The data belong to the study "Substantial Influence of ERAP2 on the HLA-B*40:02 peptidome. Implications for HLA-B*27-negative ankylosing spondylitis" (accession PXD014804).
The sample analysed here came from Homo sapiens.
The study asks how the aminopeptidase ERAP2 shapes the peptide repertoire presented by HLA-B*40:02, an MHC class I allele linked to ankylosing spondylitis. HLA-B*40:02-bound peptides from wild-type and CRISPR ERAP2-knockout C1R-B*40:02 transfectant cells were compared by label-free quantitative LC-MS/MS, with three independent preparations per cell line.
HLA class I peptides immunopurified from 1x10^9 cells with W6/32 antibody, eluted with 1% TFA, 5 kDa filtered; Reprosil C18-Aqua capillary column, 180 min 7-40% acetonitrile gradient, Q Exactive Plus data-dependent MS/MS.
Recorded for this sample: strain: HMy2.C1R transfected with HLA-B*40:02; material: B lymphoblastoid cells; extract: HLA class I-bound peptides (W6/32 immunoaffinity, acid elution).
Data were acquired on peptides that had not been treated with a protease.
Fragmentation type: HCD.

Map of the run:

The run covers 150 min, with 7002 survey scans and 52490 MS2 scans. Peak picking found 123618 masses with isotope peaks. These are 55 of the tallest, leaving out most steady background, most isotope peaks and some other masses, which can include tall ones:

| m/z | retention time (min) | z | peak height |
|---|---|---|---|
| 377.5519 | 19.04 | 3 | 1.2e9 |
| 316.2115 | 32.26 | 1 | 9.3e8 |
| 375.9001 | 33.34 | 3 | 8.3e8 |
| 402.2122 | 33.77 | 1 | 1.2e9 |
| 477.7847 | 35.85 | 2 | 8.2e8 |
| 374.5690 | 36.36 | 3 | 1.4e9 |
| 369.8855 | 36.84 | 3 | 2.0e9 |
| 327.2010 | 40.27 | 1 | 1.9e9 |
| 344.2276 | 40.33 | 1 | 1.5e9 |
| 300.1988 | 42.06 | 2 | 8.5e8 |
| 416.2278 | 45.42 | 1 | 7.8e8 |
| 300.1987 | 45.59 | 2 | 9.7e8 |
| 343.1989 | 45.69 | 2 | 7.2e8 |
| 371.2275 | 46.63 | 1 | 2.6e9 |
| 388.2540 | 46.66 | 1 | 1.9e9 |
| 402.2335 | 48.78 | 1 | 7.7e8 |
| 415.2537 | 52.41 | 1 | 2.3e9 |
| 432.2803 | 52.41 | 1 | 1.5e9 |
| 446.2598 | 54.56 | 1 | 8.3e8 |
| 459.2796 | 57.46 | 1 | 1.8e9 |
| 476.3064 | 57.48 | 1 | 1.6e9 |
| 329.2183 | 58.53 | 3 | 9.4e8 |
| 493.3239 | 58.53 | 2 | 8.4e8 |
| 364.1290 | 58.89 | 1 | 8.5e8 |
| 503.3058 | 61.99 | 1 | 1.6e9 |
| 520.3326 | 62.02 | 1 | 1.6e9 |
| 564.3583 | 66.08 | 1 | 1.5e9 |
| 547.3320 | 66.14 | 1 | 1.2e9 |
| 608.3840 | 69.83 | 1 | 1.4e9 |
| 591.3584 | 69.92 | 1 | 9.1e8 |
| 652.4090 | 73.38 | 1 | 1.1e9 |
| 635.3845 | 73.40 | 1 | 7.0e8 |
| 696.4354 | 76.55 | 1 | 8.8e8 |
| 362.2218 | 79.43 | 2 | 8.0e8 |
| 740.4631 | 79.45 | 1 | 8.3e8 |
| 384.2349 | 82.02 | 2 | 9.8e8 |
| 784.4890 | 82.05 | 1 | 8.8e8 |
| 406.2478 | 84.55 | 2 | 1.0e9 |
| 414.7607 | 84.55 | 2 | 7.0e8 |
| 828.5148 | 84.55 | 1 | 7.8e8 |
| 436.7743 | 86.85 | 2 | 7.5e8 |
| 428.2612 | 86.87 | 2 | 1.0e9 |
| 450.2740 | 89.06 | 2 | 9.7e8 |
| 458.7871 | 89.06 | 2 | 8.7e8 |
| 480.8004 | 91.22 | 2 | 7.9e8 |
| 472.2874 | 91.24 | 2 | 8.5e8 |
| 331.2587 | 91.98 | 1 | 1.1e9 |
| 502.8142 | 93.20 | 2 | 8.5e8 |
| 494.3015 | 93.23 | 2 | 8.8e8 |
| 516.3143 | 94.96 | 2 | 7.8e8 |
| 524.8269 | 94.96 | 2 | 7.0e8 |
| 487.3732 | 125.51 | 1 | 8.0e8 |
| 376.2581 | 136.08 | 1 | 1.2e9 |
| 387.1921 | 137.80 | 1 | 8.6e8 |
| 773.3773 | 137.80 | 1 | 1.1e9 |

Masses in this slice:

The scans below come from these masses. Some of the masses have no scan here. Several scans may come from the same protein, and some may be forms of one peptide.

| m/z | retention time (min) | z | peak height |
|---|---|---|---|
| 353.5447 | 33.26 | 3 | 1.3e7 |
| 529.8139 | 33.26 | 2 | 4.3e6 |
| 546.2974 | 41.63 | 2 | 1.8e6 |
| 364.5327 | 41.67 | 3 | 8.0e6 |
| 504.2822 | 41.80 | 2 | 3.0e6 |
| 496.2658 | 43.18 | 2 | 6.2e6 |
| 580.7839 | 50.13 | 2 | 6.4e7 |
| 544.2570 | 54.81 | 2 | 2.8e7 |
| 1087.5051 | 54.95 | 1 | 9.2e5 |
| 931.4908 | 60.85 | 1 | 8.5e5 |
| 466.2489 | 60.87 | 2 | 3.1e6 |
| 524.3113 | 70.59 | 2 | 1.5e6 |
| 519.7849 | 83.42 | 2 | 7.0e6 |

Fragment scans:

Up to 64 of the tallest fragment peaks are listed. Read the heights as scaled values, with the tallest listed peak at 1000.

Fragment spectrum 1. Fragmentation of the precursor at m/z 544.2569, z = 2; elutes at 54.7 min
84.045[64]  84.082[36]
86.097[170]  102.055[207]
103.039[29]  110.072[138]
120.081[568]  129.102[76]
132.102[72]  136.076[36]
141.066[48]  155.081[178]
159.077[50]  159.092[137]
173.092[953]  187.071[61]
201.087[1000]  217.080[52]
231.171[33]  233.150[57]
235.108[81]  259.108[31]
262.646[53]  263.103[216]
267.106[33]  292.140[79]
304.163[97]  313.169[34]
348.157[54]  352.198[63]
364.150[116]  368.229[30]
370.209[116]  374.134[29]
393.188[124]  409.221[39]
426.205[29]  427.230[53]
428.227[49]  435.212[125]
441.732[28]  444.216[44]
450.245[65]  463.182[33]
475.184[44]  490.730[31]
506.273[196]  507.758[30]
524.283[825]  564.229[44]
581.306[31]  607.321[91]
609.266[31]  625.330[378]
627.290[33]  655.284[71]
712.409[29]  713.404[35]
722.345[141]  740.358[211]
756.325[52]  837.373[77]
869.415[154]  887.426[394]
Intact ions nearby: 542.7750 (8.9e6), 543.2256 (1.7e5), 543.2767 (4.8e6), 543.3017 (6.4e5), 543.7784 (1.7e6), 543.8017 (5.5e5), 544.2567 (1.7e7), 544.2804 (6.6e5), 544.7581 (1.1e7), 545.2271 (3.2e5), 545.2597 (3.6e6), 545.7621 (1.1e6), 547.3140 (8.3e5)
Sequence: AEFDTPGHTL 0.99
Protein: Beta-hexosaminidase subunit alpha (HEXA, P06865)
Ions assigned: 84.05 E-H2O immonium | 86.10 L/I immonium | 102.06 E immonium | 110.07 H immonium | 120.08 F immonium | 132.10 y1 | 155.08 int. PG | 173.09 a2 | 201.09 b2 | 217.08 int. DT | 233.15 y2 | 235.11 int. FD-CO | 262.65 y5(2+) | 263.10 int. FD | 292.14 int. PGH | 304.16 y6-H2O(2+) | 313.17 y6(2+) | 348.16 b3 | 352.20 y3-H2O | 364.15 int. FDT | 370.21 y3 | 393.19 int. TPGH | 409.22 y4-H2O | 427.23 y4 | 435.21 y8-H2O(2+) | 444.22 y8(2+) | 463.18 b4 | 506.27 y5-H2O | 524.28 y5 | 564.23 b5 | 607.32 y6-H2O | 625.33 y6 | 722.35 y7-H2O | 740.36 y7 | 869.42 y8-H2O | 887.43 y8

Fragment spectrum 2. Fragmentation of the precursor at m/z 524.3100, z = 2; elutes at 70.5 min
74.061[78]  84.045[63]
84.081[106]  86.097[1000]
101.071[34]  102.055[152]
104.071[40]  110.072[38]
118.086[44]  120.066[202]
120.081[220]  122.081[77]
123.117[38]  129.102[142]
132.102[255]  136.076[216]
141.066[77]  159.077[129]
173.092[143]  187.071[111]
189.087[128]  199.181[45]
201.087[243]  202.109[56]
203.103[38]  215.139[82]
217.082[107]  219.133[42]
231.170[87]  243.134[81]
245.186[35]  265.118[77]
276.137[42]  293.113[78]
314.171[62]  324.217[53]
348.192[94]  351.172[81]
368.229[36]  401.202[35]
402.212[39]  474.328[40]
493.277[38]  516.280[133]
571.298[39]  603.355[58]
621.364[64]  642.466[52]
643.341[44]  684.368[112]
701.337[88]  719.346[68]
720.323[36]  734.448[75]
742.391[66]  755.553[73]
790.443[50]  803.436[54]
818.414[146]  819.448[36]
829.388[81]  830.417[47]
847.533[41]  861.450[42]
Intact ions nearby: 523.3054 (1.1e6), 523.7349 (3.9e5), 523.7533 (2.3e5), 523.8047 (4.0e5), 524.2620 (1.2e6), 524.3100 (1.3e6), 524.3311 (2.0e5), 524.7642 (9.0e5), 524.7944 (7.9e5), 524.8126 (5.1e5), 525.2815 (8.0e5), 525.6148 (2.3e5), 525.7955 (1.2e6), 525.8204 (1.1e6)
Sequence: AEILM(ox)KTLL 0.99
Protein: Probable E3 ubiquitin-protein ligase HERC1 (HERC1, Q15751)
Ions assigned: 74.06 T immonium | 84.05 E-H2O immonium | 84.08 K-NH3 immonium | 86.10 L/I immonium | 102.06 E immonium | 132.10 y1 | 173.09 a2 | 201.09 b2 | 245.19 y2 | 314.17 b3 | 474.33 y4 | 603.36 y5-H2O | 621.36 y5 | 734.45 y6 | 803.44 b7 | 847.53 y7

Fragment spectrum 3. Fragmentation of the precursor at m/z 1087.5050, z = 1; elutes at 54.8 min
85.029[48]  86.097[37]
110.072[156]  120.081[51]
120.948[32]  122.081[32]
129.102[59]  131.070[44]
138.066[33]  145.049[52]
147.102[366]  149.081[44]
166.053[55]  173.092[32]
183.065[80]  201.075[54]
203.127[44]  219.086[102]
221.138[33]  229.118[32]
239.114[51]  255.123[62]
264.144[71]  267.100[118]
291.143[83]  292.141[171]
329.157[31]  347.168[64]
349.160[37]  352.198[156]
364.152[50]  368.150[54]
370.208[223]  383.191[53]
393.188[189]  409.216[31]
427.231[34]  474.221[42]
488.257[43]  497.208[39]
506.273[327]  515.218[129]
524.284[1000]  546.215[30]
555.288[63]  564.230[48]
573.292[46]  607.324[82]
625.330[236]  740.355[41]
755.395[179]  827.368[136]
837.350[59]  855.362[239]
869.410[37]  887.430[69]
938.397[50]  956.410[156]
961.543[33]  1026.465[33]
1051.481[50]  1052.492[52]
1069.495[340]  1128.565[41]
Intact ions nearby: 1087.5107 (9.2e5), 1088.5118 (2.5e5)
The same neutral mass as scan 1, in a different charge state and at about the same time. The peaks in common include that scan's b5, y3, y4, y5, y6, y7 and y8.
Sequence: AEFDTPGHTL 0.99
Protein: Beta-hexosaminidase subunit alpha (HEXA, P06865)
Ions assigned: 86.10 L/I immonium | 110.07 H immonium | 120.08 F immonium | 173.09 a2 | 239.11 int. HT | 292.14 int. PGH | 352.20 y3-H2O | 364.15 int. FDT | 370.21 y3 | 393.19 int. TPGH | 427.23 y4 | 506.27 y5-H2O | 524.28 y5 | 546.22 b5-H2O | 564.23 b5 | 607.32 y6-H2O | 625.33 y6 | 740.36 y7 | 827.37 a8 | 837.35 b8-H2O | 855.36 b8 | 869.41 y8-H2O | 887.43 y8 | 938.40 b9-H2O | 956.41 b9 | 1069.50 prec-H2O

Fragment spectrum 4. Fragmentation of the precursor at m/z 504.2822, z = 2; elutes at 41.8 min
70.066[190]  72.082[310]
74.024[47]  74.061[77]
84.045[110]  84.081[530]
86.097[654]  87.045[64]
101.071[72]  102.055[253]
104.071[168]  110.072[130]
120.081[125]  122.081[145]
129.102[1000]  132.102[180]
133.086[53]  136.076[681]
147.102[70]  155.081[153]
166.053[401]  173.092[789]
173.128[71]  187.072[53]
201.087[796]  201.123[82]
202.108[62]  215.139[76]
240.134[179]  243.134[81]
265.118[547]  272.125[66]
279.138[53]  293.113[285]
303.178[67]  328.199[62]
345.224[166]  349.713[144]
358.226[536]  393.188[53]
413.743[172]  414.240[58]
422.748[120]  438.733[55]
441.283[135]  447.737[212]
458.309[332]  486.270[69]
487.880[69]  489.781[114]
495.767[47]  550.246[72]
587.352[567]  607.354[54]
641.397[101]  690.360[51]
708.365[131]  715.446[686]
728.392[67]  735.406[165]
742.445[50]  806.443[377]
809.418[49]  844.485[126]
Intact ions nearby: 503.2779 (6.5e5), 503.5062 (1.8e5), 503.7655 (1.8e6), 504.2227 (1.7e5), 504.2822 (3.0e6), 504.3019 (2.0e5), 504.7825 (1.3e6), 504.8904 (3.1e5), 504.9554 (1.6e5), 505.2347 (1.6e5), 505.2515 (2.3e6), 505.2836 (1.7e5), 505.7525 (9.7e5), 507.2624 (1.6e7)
Sequence: YEKELGRL 0.99
Protein: Interferon-induced protein with tetratricopeptide repeats 3 (IFIT3, O14879)
Ions assigned: 84.05 E-H2O immonium | 84.08 K-NH3 immonium | 86.10 L/I immonium | 102.06 E immonium | 132.10 y1 | 136.08 Y immonium | 215.14 int. EL-CO | 243.13 int. EL | 265.12 a2 | 293.11 b2 | 328.20 y3-NH3 | 345.22 y3 | 349.71 y6-NH3(2+) | 358.23 y6(2+) | 413.74 y7-H2O(2+) | 422.75 y7(2+) | 438.73 b7(2+) | 441.28 y4-NH3 | 458.31 y4 | 495.77 prec-NH3(2+) | 550.25 b4 | 587.35 y5 | 715.45 y6 | 844.49 y7
Looks chimeric with: AEAGAKISIM(ox), charge 2, m/z 503.77; its peaks: 166.05 y1 | 201.09 b2 | 272.13 b3 | 279.14 y2 | 728.39 b8 | 735.41 y7 | 806.44 y8

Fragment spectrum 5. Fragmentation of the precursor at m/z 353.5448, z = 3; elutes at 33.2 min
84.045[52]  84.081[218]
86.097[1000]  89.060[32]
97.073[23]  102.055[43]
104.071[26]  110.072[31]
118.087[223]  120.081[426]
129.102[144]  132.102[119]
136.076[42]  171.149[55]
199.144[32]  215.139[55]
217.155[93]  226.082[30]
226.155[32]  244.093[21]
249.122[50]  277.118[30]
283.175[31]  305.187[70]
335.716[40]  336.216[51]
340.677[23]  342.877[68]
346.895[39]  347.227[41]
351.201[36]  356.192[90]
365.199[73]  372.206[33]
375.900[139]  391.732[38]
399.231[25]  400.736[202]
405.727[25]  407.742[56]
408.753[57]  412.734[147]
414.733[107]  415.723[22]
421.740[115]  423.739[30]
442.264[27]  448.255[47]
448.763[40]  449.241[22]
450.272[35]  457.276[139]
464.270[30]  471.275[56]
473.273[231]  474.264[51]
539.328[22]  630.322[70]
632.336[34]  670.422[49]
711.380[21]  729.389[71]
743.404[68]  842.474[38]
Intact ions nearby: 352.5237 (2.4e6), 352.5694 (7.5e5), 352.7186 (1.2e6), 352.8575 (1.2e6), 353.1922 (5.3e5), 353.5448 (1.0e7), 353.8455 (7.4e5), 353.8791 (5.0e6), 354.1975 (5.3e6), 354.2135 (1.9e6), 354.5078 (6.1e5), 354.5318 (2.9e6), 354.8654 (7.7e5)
Sequence: LERESKVVV 0.99
Protein: Sorting nexin-3 (SNX3, O60493)
Ions assigned: 84.05 E-H2O immonium | 84.08 K-NH3 immonium | 86.10 L/I immonium | 102.06 E immonium | 118.09 y1 | 199.14 y2-H2O | 215.14 a2 | 217.16 y2 | 372.21 b6(2+) | 399.23 b3 | 408.75 y7(2+) | 412.73 b7-H2O(2+) | 421.74 b7(2+) | 464.27 y8-H2O(2+) | 471.28 b8(2+) | 473.27 y8(2+) | 743.40 b6 | 842.47 b7

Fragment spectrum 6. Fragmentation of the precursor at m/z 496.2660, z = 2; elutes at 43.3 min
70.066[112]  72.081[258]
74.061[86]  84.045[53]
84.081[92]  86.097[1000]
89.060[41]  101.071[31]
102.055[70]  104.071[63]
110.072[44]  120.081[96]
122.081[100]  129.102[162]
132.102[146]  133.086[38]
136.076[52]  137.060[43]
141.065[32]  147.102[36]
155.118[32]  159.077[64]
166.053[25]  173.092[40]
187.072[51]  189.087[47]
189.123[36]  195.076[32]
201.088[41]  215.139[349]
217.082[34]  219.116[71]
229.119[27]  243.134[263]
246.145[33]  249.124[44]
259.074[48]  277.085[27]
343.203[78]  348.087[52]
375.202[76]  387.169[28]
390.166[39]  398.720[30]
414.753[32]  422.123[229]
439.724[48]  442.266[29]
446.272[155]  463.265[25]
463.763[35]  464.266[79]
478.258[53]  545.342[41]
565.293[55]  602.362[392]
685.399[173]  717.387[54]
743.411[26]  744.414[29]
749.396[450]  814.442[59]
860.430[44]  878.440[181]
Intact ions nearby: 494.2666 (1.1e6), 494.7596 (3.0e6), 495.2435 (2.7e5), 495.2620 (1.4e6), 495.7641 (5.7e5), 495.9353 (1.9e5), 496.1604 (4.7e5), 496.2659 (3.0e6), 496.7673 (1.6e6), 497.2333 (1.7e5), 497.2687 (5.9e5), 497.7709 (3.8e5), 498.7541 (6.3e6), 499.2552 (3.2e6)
Sequence: IEM(ox)GVRTGL 0.99
Protein: Probable E3 ubiquitin-protein ligase HERC1 (HERC1, Q15751)
Ions assigned: 72.08 V immonium | 74.06 T immonium | 84.05 E-H2O immonium | 86.10 L/I immonium | 102.06 E immonium | 132.10 y1 | 141.07 int. TG-H2O | 159.08 int. TG | 189.12 y2 | 215.14 a2 | 243.13 b2 | 259.07 int. EM(ox)-H2O | 277.09 int. EM(ox) | 343.20 y7-CH4SO(2+) | 375.20 y7(2+) | 390.17 b3 | 439.72 y8(2+) | 446.27 y4 | 464.27 prec-CH4SO(2+) | 545.34 y5 | 602.36 y6 | 685.40 y7-CH4SO | 749.40 y7 | 814.44 y8-CH4SO | 860.43 b8 | 878.44 y8

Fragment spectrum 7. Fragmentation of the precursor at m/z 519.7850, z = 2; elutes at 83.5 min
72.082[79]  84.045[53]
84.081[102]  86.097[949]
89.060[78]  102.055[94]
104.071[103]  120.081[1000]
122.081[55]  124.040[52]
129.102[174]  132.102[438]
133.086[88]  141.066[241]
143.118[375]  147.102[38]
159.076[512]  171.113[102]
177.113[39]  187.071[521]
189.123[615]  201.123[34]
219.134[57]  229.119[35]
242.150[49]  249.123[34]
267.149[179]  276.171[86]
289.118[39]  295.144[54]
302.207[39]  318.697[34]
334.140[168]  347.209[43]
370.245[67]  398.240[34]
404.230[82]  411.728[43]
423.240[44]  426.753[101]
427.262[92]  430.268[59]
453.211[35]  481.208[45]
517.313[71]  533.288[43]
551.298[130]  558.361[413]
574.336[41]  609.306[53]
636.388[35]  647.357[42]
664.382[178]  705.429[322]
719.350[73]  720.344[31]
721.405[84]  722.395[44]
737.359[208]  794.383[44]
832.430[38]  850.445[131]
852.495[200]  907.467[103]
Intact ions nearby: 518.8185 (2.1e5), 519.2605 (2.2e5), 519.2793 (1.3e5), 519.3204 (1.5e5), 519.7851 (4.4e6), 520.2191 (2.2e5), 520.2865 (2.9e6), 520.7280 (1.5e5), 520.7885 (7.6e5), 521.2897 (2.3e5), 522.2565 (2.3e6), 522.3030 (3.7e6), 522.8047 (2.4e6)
Sequence: GEFFKQIGI 0.99
Protein: TATA-binding protein-associated factor 2N (TAF15, Q92804)
Ions assigned: 84.05 E-H2O immonium | 84.08 K-NH3 immonium | 86.10 L/I immonium | 102.06 E immonium | 120.08 F immonium | 132.10 y1 | 159.08 a2 | 171.11 y2-H2O | 187.07 b2 | 189.12 y2 | 242.15 int. QI | 267.15 int. FF-CO | 276.17 int. FK | 295.14 int. FF | 302.21 y3 | 334.14 b3 | 370.25 int. KQI | 404.23 int. FKQ | 423.24 int. FFK | 426.75 y7(2+) | 430.27 y4 | 453.21 a4 | 481.21 b4 | 517.31 int. FKQI | 551.30 int. FFKQ | 558.36 y5 | 609.31 b5 | 705.43 y6 | 719.35 b6-H2O | 737.36 b6 | 832.43 b7-H2O | 850.45 b7 | 852.50 y7 | 907.47 b8

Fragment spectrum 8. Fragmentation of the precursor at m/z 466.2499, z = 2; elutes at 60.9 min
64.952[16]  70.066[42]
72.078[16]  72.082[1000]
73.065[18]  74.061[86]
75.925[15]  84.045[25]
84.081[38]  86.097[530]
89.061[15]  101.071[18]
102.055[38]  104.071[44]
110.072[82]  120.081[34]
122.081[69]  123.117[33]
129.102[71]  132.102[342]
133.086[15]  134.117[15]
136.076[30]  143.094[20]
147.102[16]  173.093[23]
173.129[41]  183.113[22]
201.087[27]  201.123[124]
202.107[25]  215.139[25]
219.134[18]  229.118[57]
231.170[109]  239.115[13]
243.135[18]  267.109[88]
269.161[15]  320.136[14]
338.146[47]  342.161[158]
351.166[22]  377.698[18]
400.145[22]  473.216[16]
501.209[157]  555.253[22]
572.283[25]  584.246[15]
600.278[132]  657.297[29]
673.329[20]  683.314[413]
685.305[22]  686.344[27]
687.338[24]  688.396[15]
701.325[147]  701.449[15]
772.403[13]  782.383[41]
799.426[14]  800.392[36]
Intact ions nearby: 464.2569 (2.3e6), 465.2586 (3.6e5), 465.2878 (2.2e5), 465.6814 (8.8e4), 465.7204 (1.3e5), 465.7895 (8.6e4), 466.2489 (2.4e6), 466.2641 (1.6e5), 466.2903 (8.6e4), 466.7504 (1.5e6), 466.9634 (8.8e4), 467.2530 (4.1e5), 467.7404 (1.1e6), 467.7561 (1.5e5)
Sequence: HEAYVTVL 0.99
Protein: Interferon alpha/beta receptor 2 (IFNAR2, P48551)
Ions assigned: 72.08 V immonium | 74.06 T immonium | 84.05 E-H2O immonium | 86.10 L/I immonium | 102.06 E immonium | 110.07 H immonium | 132.10 y1 | 136.08 Y immonium | 173.09 int. EA-CO | 173.13 int. VT-CO | 183.11 int. VT-H2O | 201.09 int. EA | 201.12 int. VT | 231.17 y2 | 239.12 a2 | 267.11 b2 | 320.14 b3-H2O | 338.15 b3 | 342.16 b6-H2O(2+) | 351.17 b6(2+) | 473.22 a4 | 501.21 b4 | 572.28 a5 | 600.28 b5 | 673.33 a6 | 683.31 b6-H2O | 701.33 b6 | 772.40 a7 | 782.38 b7-H2O | 800.39 b7

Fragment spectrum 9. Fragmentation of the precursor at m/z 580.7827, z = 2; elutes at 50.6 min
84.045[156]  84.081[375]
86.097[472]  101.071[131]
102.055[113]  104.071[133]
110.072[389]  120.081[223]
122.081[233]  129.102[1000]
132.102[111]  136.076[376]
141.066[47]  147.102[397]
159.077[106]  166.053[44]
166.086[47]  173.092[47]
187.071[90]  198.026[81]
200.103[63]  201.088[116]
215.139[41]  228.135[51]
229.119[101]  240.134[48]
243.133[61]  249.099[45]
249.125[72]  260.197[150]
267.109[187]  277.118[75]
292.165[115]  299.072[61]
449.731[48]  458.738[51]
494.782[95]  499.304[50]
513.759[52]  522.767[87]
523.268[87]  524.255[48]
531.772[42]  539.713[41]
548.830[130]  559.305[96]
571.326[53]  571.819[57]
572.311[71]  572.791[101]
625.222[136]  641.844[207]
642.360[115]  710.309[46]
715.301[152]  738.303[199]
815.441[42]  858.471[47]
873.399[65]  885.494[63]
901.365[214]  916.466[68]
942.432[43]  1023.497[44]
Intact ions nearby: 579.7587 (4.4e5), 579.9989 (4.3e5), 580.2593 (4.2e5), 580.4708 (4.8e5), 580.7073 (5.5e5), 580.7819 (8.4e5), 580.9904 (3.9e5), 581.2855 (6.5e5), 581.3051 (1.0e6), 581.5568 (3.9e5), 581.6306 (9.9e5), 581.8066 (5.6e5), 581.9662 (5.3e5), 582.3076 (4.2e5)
Sequence: HENEDIYKL 0.99
Protein: Importin subunit alpha-4 (KPNA3, O00505) (or a close relative)
Ions assigned: 84.05 E-H2O immonium | 84.08 K-NH3 immonium | 86.10 L/I immonium | 102.06 E immonium | 110.07 H immonium | 132.10 y1 | 136.08 Y immonium | 249.10 b2-H2O | 260.20 y2 | 267.11 b2 | 625.22 b5 | 710.31 a6 | 738.30 b6 | 901.37 b7 | 1023.50 y8

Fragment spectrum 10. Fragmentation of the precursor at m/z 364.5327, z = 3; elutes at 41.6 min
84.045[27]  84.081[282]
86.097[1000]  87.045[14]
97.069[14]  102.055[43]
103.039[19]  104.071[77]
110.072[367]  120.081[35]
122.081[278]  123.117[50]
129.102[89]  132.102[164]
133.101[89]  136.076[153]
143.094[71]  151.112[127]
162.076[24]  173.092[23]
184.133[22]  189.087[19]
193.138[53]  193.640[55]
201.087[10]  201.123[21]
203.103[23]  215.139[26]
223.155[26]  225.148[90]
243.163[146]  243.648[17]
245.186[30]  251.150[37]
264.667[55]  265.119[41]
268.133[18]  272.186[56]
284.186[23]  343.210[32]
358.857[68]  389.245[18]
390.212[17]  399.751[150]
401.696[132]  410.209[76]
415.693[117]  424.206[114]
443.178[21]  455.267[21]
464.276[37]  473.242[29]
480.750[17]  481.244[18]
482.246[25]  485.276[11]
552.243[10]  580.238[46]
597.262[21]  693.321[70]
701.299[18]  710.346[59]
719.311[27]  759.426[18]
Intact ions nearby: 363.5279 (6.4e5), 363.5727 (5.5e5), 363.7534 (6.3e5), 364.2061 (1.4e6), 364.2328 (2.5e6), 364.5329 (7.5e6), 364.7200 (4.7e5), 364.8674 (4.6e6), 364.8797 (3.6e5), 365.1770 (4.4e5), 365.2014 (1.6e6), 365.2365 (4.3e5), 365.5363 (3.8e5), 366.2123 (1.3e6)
Sequence: KESDHIHII 0.99
Protein: Ubiquitin thioesterase OTUB1 (OTUB1, Q96FW1)
Ions assigned: 84.05 E-H2O immonium | 84.08 K-NH3 immonium | 86.10 L/I immonium | 102.06 E immonium | 110.07 H immonium | 132.10 y1 | 173.09 b3(2+) | 223.16 int. HI-CO | 245.19 y2 | 251.15 int. HI | 358.86 prec-NH3(3+) | 415.69 b7-NH3(2+) | 424.21 b7(2+) | 443.18 b4-NH3 | 473.24 y8-H2O(2+) | 480.75 b8(2+) | 482.25 y8(2+) | 580.24 b5-NH3 | 597.26 b5 | 693.32 b6-NH3 | 710.35 b6

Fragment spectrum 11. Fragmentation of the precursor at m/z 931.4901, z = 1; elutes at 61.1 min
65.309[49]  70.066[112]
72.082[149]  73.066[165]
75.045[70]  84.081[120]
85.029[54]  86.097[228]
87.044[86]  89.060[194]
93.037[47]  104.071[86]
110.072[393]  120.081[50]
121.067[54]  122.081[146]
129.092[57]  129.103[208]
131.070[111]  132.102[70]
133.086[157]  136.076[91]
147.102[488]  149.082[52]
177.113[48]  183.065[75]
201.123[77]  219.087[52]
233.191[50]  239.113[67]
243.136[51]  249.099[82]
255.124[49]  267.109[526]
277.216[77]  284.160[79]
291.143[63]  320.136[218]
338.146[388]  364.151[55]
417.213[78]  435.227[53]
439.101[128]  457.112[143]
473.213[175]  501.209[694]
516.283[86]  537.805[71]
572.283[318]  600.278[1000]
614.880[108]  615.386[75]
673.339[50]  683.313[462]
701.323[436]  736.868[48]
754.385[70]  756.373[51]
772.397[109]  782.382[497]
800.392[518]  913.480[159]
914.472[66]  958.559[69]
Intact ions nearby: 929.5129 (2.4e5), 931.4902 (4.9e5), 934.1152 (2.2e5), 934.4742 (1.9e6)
Same neutral mass as scan 8, in a different charge state and at about the same time. The peaks in common include that scan's b2, b3, b4, b5, b6, b7 and y1.
Sequence: HEAYVTVL 0.99
Protein: Interferon alpha/beta receptor 2 (IFNAR2, P48551)
Ions assigned: 72.08 V immonium | 86.10 L/I immonium | 110.07 H immonium | 132.10 y1 | 136.08 Y immonium | 201.12 int. VT | 239.11 a2 | 267.11 b2 | 338.15 b3 | 364.15 int. EAY | 435.23 int. AYVT | 473.21 a4 | 501.21 b4 | 572.28 a5 | 600.28 b5 | 683.31 b6-H2O | 701.32 b6 | 772.40 a7 | 782.38 b7-H2O | 800.39 b7 | 913.48 prec-H2O

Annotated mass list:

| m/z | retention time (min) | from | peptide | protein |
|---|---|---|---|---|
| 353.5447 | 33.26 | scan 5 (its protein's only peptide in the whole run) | LERESKVVV | SNX3 (rests on one peptide) |
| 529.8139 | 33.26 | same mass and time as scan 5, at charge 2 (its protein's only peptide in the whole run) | LERESKVVV | SNX3 (rests on one peptide) |
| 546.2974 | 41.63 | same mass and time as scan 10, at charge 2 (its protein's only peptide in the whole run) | KESDHIHII | OTUB1 (rests on one peptide) |
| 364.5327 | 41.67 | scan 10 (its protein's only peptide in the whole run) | KESDHIHII | OTUB1 (rests on one peptide) |
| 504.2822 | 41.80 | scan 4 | YEKELGRL | IFIT3 |
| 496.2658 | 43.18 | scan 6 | IEM(ox)GVRTGL | HERC1 |
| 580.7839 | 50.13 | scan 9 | HENEDIYKL | KPNA3 (or a close relative) |
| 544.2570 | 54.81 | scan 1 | AEFDTPGHTL | HEXA |
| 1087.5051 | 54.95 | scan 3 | AEFDTPGHTL | HEXA |
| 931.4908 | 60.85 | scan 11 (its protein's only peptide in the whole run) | HEAYVTVL | IFNAR2 (rests on one peptide) |
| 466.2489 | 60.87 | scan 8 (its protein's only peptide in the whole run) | HEAYVTVL | IFNAR2 (rests on one peptide) |
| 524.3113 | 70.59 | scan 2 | AEILM(ox)KTLL | HERC1 |
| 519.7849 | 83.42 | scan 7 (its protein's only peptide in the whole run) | GEFFKQIGI | TAF15 (rests on one peptide) |

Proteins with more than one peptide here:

- Scans 2 and 6: 2 peptides of Probable E3 ubiquitin-protein ligase HERC1 (HERC1, Q15751). These scans cover residues 158-166 and 941-949 of its 4861 residues.